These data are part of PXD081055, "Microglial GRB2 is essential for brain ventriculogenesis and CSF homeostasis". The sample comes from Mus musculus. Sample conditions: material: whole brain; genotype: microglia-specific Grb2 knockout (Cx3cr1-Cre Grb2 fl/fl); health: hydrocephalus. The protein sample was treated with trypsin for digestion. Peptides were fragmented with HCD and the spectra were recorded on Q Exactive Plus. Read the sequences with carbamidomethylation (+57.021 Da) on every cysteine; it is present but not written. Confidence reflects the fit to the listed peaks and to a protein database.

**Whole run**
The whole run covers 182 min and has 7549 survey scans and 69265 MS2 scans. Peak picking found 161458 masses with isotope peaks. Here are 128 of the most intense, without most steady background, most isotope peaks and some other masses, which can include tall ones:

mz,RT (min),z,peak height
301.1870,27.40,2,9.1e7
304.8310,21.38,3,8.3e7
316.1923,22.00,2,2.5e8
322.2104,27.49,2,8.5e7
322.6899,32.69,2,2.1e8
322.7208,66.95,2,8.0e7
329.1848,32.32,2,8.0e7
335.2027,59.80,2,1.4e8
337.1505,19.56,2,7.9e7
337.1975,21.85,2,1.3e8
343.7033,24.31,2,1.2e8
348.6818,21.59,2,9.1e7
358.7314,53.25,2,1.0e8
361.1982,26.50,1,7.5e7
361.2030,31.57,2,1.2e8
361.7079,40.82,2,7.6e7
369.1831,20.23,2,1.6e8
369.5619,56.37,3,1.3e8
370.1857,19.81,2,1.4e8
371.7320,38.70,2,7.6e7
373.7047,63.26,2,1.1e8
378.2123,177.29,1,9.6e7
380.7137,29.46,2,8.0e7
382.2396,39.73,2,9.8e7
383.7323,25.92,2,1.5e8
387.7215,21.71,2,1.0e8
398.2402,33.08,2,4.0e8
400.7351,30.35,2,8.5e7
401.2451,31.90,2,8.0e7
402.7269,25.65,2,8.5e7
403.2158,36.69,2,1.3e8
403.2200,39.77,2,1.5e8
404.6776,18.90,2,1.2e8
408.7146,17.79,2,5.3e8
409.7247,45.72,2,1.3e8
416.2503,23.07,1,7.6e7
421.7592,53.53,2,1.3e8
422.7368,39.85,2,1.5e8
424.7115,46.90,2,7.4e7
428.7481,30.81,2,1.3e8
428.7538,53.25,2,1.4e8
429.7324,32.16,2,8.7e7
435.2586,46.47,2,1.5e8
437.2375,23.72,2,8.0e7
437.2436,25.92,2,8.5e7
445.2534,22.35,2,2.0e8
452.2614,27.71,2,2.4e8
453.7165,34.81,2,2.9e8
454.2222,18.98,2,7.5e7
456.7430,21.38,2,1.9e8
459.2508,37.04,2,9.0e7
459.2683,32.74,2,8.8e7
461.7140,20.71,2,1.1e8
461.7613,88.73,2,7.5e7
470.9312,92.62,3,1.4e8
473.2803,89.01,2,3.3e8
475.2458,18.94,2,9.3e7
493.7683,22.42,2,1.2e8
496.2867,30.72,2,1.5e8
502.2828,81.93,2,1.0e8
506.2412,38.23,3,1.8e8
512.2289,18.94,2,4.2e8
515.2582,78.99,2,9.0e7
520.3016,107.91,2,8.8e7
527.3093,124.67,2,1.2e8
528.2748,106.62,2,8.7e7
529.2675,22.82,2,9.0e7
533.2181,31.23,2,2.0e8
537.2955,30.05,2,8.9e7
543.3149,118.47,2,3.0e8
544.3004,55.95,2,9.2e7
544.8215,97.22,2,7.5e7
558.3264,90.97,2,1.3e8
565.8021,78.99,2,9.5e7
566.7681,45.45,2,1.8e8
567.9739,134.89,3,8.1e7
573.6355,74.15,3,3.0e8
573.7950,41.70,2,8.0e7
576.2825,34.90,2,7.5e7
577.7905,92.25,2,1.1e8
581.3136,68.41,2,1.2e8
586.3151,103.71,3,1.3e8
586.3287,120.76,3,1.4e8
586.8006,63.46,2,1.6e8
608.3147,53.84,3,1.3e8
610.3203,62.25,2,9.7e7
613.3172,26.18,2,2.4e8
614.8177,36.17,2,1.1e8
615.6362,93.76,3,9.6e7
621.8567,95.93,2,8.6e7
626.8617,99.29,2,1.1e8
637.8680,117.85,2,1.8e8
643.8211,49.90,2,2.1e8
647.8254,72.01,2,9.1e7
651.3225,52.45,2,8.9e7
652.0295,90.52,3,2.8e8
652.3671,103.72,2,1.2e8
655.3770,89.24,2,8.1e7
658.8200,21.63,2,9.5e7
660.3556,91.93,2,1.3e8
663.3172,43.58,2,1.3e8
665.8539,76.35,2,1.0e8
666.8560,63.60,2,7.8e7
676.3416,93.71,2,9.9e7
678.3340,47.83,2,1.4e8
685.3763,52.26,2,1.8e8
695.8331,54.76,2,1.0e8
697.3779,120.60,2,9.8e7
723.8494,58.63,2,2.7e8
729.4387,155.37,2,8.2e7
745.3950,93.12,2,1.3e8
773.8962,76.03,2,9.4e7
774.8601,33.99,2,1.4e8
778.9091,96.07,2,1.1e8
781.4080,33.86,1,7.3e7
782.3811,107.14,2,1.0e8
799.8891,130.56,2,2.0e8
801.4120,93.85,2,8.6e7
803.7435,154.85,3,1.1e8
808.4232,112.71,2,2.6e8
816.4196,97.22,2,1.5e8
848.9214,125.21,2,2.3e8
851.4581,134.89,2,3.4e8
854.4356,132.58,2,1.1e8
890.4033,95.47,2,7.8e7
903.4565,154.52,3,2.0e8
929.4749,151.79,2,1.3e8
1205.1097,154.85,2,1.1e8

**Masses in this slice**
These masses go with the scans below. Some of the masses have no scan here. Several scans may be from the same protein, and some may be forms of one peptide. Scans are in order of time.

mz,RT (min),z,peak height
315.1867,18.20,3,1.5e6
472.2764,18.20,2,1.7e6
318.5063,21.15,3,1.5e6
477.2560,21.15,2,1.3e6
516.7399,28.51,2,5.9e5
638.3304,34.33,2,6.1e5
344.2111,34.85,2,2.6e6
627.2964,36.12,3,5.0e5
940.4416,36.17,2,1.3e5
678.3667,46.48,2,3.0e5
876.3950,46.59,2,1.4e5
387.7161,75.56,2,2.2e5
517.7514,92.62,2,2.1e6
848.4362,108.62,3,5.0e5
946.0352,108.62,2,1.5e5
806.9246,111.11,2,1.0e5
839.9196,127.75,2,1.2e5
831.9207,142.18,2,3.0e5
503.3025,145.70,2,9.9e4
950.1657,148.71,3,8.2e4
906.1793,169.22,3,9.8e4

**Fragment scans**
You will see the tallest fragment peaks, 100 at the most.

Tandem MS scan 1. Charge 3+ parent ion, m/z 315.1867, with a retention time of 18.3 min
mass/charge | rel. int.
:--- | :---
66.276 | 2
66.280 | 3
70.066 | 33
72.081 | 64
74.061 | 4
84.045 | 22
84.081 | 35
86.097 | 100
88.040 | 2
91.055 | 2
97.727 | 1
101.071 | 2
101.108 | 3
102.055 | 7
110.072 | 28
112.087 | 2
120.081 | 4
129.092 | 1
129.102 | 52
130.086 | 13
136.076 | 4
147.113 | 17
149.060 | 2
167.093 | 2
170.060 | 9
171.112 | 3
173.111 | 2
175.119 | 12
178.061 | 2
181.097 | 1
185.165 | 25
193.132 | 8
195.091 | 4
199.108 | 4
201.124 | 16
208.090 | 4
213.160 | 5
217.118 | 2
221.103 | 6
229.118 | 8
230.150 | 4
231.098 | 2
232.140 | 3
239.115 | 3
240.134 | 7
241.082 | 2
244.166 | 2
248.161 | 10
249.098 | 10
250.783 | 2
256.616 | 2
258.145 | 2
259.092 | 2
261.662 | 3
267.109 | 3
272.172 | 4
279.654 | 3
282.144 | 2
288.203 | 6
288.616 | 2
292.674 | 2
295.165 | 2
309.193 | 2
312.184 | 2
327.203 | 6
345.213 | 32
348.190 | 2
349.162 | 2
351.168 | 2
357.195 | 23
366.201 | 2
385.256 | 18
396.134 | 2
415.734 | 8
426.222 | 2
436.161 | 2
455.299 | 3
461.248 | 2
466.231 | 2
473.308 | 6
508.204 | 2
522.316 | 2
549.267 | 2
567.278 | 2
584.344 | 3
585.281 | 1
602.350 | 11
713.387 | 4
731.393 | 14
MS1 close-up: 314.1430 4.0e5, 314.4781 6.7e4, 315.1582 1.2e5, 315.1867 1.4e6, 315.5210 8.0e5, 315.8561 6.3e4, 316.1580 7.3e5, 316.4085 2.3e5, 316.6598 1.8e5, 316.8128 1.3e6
Peak labels: 147.113 (y1) | 74.061 (y1^2) | 248.161 (y2) | 345.213 (y3) | 173.111 (y3^2) | 473.308 (y4) | 602.350 (y5) | 731.393 (y6) | 366.201 (y6^2) | 415.734 (y7^2) | 213.160 (b2) | 129.102 (y1-18) | 130.086 (y1-17) | 230.150 (y2-18) | 327.203 (y3-18) | 455.299 (y4-18) | 584.344 (y5-18) | 292.674 (y5-18^2) | 713.387 (y6-18) | 357.195 (y6-18^2) | 185.165 (a2) | 171.112 (int. PT-28) | 181.097 (int. PT-18) | 199.108 (int. PT) | 201.124 (int. VE-28) | 229.118 (int. VE) | 231.098 (int. EE-28) | 240.134 (int. EK-18) | 241.082 (int. EE-18) | 258.145 (int. EK) | 259.092 (int. EE) | 70.066 (imm. P) | 72.081 (imm. V) | 84.045 (imm. E-18) | 84.081 (imm. K-17) | 86.097 (imm. L/I) | 101.108 (imm. K) | 102.055 (imm. E)
Putative peptide: LVEEKPTK (confidence 0.99)

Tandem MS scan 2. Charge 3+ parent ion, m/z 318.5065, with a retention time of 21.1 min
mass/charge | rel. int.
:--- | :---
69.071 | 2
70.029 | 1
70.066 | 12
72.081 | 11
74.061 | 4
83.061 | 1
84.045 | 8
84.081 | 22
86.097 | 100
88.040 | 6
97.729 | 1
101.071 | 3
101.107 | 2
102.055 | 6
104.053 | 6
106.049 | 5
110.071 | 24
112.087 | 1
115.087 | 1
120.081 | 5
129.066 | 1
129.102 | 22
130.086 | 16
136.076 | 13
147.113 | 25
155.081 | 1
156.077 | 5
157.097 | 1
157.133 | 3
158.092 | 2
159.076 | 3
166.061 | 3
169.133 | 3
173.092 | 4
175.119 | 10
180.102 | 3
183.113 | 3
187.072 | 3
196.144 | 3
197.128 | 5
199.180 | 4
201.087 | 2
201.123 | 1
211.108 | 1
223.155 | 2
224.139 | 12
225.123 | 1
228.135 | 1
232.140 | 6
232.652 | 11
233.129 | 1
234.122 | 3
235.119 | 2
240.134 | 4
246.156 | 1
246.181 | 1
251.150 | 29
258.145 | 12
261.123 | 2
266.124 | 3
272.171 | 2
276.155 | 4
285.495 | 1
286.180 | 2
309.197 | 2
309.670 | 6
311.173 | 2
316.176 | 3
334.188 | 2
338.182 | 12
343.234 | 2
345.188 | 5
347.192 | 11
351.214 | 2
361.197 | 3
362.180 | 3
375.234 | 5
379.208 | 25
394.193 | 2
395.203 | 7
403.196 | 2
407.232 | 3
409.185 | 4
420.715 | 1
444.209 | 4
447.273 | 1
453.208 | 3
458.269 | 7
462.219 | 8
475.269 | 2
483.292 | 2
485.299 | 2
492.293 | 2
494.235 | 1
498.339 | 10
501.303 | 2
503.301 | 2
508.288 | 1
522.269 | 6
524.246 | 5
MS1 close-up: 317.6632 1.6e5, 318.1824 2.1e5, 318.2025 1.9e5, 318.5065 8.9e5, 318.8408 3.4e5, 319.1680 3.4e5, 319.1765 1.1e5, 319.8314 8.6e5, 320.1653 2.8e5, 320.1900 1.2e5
Peak labels: 147.113 (y1) | 74.061 (y1^2) | 276.155 (y2) | 347.192 (y3) | 462.219 (y4) | 420.715 (y7^2) | 251.150 (b2) | 379.208 (b3) | 492.293 (b4) | 129.102 (y1-18) | 130.086 (y1-17) | 258.145 (y2-18) | 444.209 (y4-18) | 361.197 (b3-18) | 362.180 (b3-17) | 475.269 (b4-17) | 223.155 (a2) | 351.214 (a3) | 159.076 (int. DA-28) | 173.092 (int. AE-28) | 187.072 (int. DA) | 201.087 (int. AE) | 266.124 (int. HQ) | 494.235 (int. HQLD) | 84.045 (imm. E-18) | 84.081 (imm. K-17) | 86.097 (imm. L/I) | 88.040 (imm. D) | 101.071 (imm. Q) | 101.107 (imm. K) | 102.055 (imm. E) | 110.071 (imm. H)
Putative peptide: LHQLDAEK (confidence 0.99)

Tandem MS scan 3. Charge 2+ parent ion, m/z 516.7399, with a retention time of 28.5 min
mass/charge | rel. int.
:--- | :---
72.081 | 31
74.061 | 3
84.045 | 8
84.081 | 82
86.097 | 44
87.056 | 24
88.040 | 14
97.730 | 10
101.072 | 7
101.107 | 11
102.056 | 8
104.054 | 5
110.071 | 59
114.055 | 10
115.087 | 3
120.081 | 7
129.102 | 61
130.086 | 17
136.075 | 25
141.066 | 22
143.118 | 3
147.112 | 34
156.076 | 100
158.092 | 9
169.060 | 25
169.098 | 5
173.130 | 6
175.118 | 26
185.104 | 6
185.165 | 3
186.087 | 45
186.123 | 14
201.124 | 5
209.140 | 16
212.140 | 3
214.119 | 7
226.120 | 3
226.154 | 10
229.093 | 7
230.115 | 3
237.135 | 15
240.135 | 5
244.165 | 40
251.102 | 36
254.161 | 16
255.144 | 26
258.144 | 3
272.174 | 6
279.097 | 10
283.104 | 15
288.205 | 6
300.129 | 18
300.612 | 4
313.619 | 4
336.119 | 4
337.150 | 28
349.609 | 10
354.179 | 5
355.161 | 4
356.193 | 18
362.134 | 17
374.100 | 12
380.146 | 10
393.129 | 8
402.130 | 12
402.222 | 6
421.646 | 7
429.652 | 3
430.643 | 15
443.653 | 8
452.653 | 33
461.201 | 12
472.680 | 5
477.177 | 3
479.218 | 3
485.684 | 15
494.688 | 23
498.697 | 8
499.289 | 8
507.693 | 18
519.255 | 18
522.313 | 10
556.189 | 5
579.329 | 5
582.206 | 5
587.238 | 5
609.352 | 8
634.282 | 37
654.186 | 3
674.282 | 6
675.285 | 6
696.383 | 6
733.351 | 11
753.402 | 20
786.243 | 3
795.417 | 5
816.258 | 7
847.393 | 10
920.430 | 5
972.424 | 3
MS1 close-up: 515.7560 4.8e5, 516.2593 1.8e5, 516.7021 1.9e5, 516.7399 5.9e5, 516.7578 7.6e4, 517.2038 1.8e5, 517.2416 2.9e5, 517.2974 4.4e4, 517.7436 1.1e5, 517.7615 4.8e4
Peak labels: 156.076 (y1) | 255.144 (y2) | 356.193 (y3) | 519.255 (y4) | 634.282 (y5) | 733.351 (y6) | 847.393 (y7) | 186.087 (b2) | 300.129 (b3) | 237.135 (y2-18) | 169.060 (b2-17) | 283.104 (b3-17) | 158.092 (a2) | 362.134 (int. DYT-18) | 380.146 (int. DYT) | 72.081 (imm. V) | 74.061 (imm. T) | 87.056 (imm. N) | 88.040 (imm. D) | 110.071 (imm. H) | 136.075 (imm. Y)
Putative peptide: ANNVDYTVH (confidence 0.99)

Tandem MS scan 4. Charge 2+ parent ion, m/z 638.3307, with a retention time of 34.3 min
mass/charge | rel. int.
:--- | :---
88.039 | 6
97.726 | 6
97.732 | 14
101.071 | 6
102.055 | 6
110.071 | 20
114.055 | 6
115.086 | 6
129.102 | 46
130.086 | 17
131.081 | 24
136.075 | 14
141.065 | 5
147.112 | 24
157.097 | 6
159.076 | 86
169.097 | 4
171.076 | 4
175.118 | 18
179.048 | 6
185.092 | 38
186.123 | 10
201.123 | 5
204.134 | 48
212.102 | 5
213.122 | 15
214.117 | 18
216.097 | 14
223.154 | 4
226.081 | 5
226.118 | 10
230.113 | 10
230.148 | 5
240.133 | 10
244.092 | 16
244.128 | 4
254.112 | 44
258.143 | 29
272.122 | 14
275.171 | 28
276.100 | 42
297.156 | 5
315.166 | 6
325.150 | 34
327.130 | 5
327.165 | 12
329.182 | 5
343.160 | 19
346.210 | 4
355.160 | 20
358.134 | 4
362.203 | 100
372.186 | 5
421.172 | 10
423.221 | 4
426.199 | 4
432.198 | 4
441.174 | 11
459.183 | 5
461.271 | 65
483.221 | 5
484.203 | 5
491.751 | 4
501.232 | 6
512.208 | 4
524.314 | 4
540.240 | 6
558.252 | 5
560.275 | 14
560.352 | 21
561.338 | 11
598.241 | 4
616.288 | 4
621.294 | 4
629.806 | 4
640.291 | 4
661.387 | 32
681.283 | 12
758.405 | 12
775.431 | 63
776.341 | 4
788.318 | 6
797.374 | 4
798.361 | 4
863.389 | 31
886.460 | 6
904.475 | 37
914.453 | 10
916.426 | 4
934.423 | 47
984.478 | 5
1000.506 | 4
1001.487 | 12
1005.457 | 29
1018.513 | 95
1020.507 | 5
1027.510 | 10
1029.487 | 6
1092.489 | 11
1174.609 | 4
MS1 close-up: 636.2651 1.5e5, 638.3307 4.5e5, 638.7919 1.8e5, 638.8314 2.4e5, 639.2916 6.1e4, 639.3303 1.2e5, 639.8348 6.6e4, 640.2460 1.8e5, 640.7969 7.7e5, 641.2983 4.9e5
Peak labels: 147.112 (y1) | 204.134 (y2) | 275.171 (y3) | 362.203 (y4) | 461.271 (y5) | 661.387 (y7) | 775.431 (y8) | 904.475 (y9) | 1018.513 (y10) | 1174.609 (y12) | 159.076 (b2) | 258.143 (b3) | 372.186 (b4) | 501.232 (b5) | 914.453 (b9) | 1001.487 (b10) | 129.102 (y1-18) | 130.086 (y1-17) | 186.123 (y2-18) | 758.405 (y8-17) | 886.460 (y9-18) | 1000.506 (y10-18) | 141.065 (b2-18) | 240.133 (b3-18) | 355.160 (b4-17) | 483.221 (b5-18) | 484.203 (b5-17) | 598.241 (b6-17) | 797.374 (b8-18) | 798.361 (b8-17) | 131.081 (a2) | 230.148 (a3) | 157.097 (int. GV) | 201.123 (int. TV) | 214.117 (int. VN) | 216.097 (int. NT) | 226.081 (int. NE-18) | 244.092 (int. NE) | 297.156 (int. NTV-18) | 315.166 (int. NTV) | 325.150 (int. VNE-18) | 343.160 (int. VNE) | 358.134 (int. NEN) | 459.183 (int. NENT) | 102.055 (imm. E)
Putative peptide: TGVNENTVVSAGK (confidence 0.99)

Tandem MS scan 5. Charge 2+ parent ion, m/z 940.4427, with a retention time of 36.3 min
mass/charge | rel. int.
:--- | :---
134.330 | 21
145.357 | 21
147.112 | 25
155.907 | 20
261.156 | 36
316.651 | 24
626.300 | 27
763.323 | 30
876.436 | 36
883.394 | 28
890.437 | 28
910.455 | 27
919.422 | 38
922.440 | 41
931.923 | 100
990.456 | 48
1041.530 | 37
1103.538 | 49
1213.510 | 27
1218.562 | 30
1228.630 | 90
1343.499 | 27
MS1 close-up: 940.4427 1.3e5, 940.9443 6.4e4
Peak labels: 147.112 (y1) | 261.156 (y2) | 919.422 (y9) | 990.456 (y10) | 1103.538 (y11) | 1218.562 (y12) | 890.437 (b7) | 931.923 (p-17^2)
Putative peptide: KQEEFDIANNGSSQANK (confidence 0.90)

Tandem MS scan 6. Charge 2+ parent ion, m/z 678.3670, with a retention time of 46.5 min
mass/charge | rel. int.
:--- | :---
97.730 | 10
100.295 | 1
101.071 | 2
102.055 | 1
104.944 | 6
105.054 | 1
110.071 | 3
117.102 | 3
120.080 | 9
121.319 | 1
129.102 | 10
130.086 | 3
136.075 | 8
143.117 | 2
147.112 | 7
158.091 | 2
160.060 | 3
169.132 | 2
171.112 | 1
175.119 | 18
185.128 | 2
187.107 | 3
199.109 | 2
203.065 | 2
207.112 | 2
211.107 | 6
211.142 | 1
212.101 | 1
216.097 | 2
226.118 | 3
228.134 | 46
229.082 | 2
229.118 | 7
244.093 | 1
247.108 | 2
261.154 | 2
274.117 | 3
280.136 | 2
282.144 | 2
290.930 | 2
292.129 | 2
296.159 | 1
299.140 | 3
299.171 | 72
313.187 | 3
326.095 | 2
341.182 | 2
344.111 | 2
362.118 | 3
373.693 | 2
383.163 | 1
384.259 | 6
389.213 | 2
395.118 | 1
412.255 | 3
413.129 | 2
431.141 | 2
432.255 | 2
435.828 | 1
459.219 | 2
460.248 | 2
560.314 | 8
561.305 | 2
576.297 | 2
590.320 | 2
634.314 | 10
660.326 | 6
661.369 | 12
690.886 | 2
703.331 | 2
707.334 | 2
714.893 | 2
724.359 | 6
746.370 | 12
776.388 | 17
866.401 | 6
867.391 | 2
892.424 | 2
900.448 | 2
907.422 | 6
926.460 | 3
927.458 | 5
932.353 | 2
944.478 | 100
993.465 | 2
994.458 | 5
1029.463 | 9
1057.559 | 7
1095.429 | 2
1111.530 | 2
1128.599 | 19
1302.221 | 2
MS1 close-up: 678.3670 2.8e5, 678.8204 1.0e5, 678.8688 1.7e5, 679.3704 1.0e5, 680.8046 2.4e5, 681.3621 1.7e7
Peak labels: 175.119 (y1) | 373.693 (y7^2) | 944.478 (y9) | 1057.559 (y10) | 1128.599 (y11) | 228.134 (b2) | 299.171 (b3) | 412.255 (b4) | 158.091 (y1-17) | 926.460 (y9-18) | 927.458 (y9-17) | 211.107 (b2-17) | 282.144 (b3-17) | 384.259 (a4) | 171.112 (int. PT-28) | 185.128 (int. AL) | 199.109 (int. PT) | 211.142 (int. LP) | 216.097 (int. TN) | 296.159 (int. PTP) | 313.187 (int. QAL) | 101.071 (imm. Q)
Putative peptide: VQALPTPTTNGTR (confidence 0.90)
Looks chimeric with: FSGATGQMSDLNK/2 at m/z 678.32, with 147.112 (y1) | 261.154 (y2) | 292.129 (b3) | 576.297 (y5) | 707.334 (y6) | 892.424 (y8) | 993.465 (y9)

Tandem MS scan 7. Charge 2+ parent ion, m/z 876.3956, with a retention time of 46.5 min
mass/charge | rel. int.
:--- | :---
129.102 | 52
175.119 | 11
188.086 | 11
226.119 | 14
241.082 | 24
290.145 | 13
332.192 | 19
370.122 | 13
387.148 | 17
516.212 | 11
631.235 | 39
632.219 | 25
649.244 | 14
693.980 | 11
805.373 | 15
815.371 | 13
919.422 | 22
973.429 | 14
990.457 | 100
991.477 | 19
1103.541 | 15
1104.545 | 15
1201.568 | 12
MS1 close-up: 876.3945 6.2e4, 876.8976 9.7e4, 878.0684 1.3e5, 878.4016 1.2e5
Against scan 5, this peptide measures about 128.09 Da lighter. Recurring here: scan 5's y9, y10 and y11.
Peak labels: 332.192 (y3) | 805.373 (y8) | 919.422 (y9) | 990.457 (y10) | 1103.541 (y11) | 387.148 (b3) | 649.244 (b5) | 129.102 (y1-18) | 973.429 (y10-17) | 241.082 (b2-17) | 370.122 (b3-17) | 516.212 (b4-18) | 631.235 (b5-18) | 632.219 (b5-17) | 1104.545 (y11 iso1)
Putative peptide: QEEFDIANNGSSQANK (confidence 0.90)

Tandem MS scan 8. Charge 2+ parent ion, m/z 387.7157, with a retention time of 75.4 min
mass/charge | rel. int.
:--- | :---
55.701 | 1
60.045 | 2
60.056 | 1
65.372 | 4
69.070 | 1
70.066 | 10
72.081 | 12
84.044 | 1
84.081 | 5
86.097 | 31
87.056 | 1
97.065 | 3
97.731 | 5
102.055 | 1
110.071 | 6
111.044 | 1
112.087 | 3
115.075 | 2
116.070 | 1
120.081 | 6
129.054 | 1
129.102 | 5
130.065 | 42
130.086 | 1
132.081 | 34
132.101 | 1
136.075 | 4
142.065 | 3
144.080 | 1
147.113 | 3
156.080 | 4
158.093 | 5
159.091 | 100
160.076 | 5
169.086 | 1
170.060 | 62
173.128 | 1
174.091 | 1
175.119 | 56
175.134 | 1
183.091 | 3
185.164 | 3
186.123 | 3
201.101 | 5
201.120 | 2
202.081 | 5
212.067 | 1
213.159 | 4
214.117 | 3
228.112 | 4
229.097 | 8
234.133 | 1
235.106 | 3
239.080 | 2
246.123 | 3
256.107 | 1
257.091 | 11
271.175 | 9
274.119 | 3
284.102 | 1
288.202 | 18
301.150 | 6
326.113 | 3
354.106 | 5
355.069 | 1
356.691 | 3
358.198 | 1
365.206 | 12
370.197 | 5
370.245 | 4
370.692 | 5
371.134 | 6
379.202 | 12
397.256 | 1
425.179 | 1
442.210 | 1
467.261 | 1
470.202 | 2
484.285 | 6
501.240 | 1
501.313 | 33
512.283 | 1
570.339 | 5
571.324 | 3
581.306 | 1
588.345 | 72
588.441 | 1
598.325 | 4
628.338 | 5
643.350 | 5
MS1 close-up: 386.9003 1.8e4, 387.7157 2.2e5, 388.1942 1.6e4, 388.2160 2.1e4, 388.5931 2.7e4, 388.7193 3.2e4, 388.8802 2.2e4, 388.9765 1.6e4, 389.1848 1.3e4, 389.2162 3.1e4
Peak labels: 175.119 (y1) | 501.313 (y5) | 588.345 (y6) | 274.119 (b2) | 501.240 (b5) | 158.093 (y1-17) | 484.285 (y5-17) | 570.339 (y6-18) | 571.324 (y6-17) | 256.107 (b2-18) | 246.123 (a2) | 379.202 (p-17^2) | 60.045 (imm. S) | 72.081 (imm. V) | 112.087 (imm. R-17) | 159.091 (imm. W)
Putative peptide: WSGAVVR (confidence 0.95)

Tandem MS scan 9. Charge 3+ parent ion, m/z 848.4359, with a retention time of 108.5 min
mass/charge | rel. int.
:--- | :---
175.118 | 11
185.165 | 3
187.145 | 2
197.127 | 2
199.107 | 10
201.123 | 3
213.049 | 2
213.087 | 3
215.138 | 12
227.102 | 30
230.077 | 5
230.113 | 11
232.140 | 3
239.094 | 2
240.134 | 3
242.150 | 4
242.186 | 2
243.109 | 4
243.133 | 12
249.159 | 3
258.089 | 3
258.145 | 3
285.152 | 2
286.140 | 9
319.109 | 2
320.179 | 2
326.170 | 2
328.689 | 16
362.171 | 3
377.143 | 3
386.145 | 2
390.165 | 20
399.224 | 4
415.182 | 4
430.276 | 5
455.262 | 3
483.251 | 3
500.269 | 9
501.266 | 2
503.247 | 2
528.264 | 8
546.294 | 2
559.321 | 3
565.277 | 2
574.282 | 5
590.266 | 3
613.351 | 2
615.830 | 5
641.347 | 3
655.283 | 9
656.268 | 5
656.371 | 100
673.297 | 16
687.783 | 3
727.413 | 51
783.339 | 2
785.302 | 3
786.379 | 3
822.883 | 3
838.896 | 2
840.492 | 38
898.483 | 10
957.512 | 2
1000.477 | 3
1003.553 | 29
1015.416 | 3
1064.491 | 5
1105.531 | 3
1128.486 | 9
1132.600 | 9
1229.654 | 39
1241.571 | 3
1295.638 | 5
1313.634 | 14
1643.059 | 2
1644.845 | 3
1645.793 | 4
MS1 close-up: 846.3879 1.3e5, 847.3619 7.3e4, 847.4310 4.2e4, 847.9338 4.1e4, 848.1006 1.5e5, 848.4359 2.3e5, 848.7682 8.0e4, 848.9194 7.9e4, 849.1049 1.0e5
Peak labels: no assignments
Putative peptide: no reliable match

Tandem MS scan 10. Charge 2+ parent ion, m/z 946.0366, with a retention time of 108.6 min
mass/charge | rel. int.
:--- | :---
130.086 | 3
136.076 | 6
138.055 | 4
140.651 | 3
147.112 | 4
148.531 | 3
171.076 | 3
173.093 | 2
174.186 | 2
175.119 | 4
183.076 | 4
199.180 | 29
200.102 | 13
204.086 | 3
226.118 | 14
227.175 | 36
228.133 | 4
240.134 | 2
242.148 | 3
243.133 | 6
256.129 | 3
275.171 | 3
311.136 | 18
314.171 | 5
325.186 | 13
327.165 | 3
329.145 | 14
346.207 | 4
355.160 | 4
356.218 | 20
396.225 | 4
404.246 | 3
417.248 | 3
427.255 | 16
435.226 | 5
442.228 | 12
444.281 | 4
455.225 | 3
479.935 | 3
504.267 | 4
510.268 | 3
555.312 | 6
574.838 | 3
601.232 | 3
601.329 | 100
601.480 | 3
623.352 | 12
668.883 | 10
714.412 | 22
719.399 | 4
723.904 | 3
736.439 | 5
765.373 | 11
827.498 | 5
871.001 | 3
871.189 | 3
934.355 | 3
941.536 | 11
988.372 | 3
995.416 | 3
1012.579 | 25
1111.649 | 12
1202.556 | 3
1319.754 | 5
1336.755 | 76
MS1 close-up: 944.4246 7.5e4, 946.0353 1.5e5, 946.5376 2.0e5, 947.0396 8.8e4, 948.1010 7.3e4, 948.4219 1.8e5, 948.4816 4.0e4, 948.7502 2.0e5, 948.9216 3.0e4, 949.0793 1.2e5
Peak labels: 147.112 (y1) | 275.171 (y2) | 346.207 (y3) | 417.248 (y4) | 601.329 (y6) | 714.412 (y7) | 827.498 (y8) | 941.536 (y9) | 1012.579 (y10) | 1111.649 (y11) | 1336.755 (y13) | 668.883 (y13^2) | 227.175 (b2) | 356.218 (b3) | 427.255 (b4) | 555.312 (b5) | 130.086 (y1-17) | 723.904 (y14-18^2) | 199.180 (a2) | 200.102 (int. AQ) | 226.118 (int. QP) | 228.133 (int. QV) | 243.133 (int. LE) | 256.129 (int. PSA) | 311.136 (int. EAQ-18) | 314.171 (int. LEA) | 325.186 (int. PQV) | 327.165 (int. PSAA) | 329.145 (int. EAQ) | 396.225 (int. PQVA) | 442.228 (int. LEAQ) | 455.225 (int. PSAAQ) | 510.268 (int. PQVAN) | 623.352 (int. PQVANL)
Putative peptide: LLEAQPQVANLLPSAAQK (confidence 0.99)

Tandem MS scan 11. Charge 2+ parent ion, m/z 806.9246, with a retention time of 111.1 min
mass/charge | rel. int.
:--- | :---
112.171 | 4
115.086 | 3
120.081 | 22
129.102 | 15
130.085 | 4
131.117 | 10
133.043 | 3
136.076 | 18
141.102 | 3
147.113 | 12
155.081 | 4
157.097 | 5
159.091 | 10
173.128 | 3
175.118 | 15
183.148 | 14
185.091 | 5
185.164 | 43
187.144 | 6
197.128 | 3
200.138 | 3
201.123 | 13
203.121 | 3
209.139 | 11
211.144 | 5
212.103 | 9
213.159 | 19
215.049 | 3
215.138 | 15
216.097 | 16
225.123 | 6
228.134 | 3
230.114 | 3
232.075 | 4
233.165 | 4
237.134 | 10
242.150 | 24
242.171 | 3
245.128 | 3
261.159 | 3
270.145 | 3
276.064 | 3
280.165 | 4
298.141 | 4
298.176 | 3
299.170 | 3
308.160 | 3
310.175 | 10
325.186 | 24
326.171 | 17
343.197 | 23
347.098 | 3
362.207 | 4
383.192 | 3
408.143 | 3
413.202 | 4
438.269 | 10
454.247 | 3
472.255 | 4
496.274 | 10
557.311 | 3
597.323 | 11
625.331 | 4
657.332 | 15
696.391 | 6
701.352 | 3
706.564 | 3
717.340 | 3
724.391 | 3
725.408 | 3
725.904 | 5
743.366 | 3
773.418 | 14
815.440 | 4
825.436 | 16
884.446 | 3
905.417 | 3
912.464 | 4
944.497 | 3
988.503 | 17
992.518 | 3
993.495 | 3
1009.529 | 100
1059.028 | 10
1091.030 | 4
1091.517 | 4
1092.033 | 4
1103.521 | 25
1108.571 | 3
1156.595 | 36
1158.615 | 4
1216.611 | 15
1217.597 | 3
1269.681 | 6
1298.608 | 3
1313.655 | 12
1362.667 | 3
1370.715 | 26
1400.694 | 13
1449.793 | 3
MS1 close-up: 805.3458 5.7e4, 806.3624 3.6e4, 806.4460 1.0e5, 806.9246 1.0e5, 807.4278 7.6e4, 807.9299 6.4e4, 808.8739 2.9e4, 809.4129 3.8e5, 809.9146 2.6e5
Peak labels: 147.113 (y1) | 310.175 (y2) | 496.274 (y4) | 597.323 (y5) | 696.391 (y6) | 825.436 (y7) | 988.503 (y8) | 1103.521 (y9) | 1216.611 (y10) | 1313.655 (y11) | 657.332 (y11^2) | 1400.694 (y12) | 213.159 (b2) | 129.102 (y1-18) | 130.085 (y1-17) | 185.164 (a2) | 280.165 (int. ISP-18) | 298.176 (int. ISP) | 326.171 (int. PLD) | 408.143 (int. DYE) | 413.202 (int. SPLD) | 717.340 (int. PLDYEV) | 136.076 (imm. Y)
Putative peptide: VISPLDYEVTSVYK (confidence 0.99)
Looks chimeric with: LQTLFPSTVSTVYR/2 at m/z 806.44, with 175.118 (y1) | 242.150 (b2) | 343.197 (b3) | 625.331 (y5) | 1009.529 (y9) | 1156.595 (y10) | 1269.681 (y11)

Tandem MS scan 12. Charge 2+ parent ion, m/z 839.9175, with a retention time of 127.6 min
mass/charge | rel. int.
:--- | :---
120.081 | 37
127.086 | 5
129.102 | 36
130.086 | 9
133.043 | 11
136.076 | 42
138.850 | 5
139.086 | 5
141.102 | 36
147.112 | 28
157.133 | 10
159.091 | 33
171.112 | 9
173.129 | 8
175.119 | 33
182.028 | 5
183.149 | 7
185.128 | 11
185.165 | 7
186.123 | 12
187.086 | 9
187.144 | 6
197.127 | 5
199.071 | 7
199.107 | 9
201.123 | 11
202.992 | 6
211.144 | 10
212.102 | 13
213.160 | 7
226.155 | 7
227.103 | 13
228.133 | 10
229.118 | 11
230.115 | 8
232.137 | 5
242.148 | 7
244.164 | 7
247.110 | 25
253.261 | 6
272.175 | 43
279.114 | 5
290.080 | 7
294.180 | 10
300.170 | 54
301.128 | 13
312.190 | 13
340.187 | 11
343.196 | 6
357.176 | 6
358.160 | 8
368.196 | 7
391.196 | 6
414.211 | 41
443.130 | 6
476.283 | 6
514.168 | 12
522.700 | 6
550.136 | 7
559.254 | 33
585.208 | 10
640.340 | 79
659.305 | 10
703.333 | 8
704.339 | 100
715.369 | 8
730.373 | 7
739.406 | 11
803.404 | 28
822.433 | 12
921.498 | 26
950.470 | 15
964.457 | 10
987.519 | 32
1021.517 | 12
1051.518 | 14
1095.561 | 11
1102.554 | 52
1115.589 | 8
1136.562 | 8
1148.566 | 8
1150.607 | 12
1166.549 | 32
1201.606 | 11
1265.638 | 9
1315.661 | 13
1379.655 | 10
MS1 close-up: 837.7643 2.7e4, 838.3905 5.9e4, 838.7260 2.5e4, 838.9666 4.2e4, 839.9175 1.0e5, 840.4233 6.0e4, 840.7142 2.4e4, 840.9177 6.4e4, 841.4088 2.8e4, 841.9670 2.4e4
Peak labels: 175.119 (y1) | 704.339 (y6) | 803.404 (y7) | 950.470 (y8) | 1051.518 (y9) | 1166.549 (y10) | 1379.655 (y12) | 300.170 (b2) | 414.211 (b3) | 640.340 (y6-64) | 739.406 (y7-64) | 987.519 (y9-64) | 1102.554 (y10-64) | 1315.661 (y12-64) | 272.175 (a2) | 120.081 (imm. F) | 159.091 (imm. W)
Putative peptide: LWNVDTFVPVGEM[+15.9949]R (confidence 0.99)

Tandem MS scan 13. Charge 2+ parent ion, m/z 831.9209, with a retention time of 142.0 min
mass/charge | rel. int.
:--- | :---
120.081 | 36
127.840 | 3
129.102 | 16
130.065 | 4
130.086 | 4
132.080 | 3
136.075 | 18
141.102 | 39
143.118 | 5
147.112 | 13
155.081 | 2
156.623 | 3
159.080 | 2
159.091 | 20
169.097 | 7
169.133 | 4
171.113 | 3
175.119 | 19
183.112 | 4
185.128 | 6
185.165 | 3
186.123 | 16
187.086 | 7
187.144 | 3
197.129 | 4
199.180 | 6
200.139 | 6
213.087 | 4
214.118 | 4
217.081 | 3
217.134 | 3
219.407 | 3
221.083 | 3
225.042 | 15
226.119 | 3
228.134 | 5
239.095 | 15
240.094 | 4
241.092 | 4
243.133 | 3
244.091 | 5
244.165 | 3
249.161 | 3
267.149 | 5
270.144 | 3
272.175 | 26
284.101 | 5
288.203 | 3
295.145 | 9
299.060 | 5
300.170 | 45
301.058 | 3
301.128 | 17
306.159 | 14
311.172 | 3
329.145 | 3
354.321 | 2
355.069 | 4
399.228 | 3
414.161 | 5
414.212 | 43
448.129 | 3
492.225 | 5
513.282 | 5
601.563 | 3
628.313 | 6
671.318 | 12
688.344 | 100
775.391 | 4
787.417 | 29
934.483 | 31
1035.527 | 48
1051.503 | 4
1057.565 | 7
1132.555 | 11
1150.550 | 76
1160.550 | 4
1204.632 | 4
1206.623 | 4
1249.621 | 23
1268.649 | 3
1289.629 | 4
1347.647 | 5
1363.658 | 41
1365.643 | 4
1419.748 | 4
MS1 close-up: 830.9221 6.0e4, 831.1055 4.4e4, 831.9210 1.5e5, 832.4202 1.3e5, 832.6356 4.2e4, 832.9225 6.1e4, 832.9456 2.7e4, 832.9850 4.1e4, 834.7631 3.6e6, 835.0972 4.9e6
Relative to scan 12, this peptide measures about 15.99 Da lighter. Recurring here: that scan's b2, b3 and y1. Moved by the same mass: scan 12's y6 to 688.344, y7 to 787.417, y8 to 934.483, y9 to 1035.527, y10 to 1150.550.
Peak labels: 175.119 (y1) | 306.159 (y2) | 492.225 (y4) | 688.344 (y6) | 787.417 (y7) | 934.483 (y8) | 1035.527 (y9) | 1150.550 (y10) | 1249.621 (y11) | 1363.658 (y12) | 775.391 (y13^2) | 300.170 (b2) | 414.212 (b3) | 513.282 (b4) | 628.313 (b5) | 671.318 (y6-17) | 1132.555 (y10-18) | 272.175 (a2) | 169.133 (int. VP-28) | 186.123 (int. NV-28) | 197.129 (int. VP) | 214.118 (int. NV) | 217.081 (int. DT) | 301.128 (int. WN) | 329.145 (int. NVD) | 120.081 (imm. F) | 159.091 (imm. W)
Putative peptide: LWNVDTFVPVGEMR (confidence 0.99)

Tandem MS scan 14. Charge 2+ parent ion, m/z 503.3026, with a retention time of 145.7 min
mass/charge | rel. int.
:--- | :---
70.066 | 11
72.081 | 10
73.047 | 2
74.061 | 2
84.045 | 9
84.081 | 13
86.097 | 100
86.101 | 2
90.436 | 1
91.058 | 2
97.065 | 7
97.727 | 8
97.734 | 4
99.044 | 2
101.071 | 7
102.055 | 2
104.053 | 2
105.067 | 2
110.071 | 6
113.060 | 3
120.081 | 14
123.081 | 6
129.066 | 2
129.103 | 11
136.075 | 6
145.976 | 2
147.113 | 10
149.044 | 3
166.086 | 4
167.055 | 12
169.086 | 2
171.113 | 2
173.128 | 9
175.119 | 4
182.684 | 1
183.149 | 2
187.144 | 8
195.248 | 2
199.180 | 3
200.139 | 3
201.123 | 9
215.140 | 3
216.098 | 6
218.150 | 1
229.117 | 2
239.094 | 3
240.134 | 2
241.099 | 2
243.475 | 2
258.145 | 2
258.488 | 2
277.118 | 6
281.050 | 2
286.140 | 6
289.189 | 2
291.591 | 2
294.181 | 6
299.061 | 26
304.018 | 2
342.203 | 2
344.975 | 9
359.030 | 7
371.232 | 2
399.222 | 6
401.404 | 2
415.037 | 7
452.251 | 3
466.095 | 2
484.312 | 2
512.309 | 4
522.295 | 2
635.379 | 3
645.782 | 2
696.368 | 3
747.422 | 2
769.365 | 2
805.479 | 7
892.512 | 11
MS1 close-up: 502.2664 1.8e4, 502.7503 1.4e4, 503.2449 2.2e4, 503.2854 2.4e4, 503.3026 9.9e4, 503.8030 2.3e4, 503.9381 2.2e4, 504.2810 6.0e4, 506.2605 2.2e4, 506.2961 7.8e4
Peak labels: 147.113 (y1) | 294.181 (y2) | 522.295 (y4) | 635.379 (y5) | 805.479 (y7) | 892.512 (y8) | 201.123 (b2) | 258.145 (b3) | 371.232 (b4) | 484.312 (b5) | 129.103 (y1-18) | 240.134 (b3-18) | 173.128 (a2) | 342.203 (int. LLD) | 399.222 (int. GLLD) | 84.081 (imm. K-17) | 86.097 (imm. L/I) | 120.081 (imm. F)
Putative peptide: LSGLLDIFK (confidence 0.99)

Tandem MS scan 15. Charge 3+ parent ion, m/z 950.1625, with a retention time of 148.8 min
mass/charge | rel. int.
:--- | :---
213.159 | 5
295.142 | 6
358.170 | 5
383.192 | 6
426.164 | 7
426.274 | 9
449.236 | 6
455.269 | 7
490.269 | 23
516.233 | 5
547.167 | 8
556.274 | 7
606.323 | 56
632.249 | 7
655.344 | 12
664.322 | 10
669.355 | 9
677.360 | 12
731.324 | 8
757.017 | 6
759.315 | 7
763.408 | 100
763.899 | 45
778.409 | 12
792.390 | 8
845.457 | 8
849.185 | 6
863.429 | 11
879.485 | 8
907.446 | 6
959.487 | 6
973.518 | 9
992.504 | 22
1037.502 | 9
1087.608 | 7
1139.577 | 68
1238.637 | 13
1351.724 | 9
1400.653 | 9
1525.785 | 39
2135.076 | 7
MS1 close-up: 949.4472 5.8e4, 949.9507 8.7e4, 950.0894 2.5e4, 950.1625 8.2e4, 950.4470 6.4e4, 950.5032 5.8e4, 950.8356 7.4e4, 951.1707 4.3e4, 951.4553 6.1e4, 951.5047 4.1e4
Peak labels: 449.236 (y5) | 664.322 (y7) | 792.390 (y8) | 863.429 (y9) | 1525.785 (y15) | 763.408 (y15^2) | 556.274 (b5) | 669.355 (b6) | 879.485 (b8) | 959.487 (y10-17) | 992.504 (b9-18) | 426.274 (int. LIAQ) | 455.269 (int. LPLM)
Putative peptide: IQENALPLMLAEPPQNLIAQSQSGTGK (confidence 0.90)

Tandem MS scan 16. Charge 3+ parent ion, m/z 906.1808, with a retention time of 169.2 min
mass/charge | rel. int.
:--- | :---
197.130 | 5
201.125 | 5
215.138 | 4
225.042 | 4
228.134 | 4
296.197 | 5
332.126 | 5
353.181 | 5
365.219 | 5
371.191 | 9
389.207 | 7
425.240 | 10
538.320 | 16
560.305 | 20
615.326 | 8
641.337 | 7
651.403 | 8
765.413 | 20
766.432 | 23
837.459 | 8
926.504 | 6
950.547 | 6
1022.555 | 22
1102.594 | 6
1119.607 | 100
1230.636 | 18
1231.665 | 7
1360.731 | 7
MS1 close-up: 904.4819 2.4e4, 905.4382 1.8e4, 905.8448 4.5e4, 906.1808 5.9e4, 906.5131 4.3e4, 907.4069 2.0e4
Peak labels: no assignments
Putative peptide: no reliable match

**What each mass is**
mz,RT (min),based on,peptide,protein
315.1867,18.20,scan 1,LVEEKPTK,Tpp2
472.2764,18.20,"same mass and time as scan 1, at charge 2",LVEEKPTK,Tpp2
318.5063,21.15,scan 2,LHQLDAEK,Tpp2
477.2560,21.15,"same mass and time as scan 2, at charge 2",LHQLDAEK,Tpp2
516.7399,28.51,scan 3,ANNVDYTVH,Tpp2
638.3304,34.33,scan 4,TGVNENTVVSAGK,Ehbp1
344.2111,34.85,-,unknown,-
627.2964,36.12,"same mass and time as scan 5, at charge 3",KQEEFDIANNGSSQANK,Tpp2
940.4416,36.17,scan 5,KQEEFDIANNGSSQANK,Tpp2
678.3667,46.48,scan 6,VQALPTPTTNGTR,Kif21a
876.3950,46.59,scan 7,QEEFDIANNGSSQANK,Tpp2
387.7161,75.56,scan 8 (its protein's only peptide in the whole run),WSGAVVR,Card10 (rests on one peptide)
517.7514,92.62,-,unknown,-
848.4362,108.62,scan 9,unknown,-
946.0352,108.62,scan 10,LLEAQPQVANLLPSAAQK,Ehbp1
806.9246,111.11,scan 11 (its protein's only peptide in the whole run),VISPLDYEVTSVYK,Fat3 (rests on one peptide)
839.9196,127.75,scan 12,LWNVDTFVPVGEM[+15.9949]R,Kif21a
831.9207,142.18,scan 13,LWNVDTFVPVGEMR,Kif21a
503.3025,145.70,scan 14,LSGLLDIFK,Rab3gap1
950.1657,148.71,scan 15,IQENALPLMLAEPPQNLIAQSQSGTGK,a variant or close relative of Ddx19a
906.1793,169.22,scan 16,unknown,-

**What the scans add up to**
- Scans 1, 2, 3, 5 and 7: 5 peptides of Tripeptidyl-peptidase 2 (Tpp2, Q64514). These scans cover residues 152-168, 468-476, 1073-1080 and 1218-1225 of its 1262 residues.
- Scans 4 and 10: 2 peptides of EH domain-binding protein 1 (Ehbp1, Q69ZW3). These scans cover residues 421-433 and 957-974 of its 1231 residues.
- Scans 6, 12 and 13: 2 peptides of Kinesin-like protein KIF21A (Kif21a, Q9QXL2). These scans cover residues 891-903 and 1608-1621 of its 1672 residues.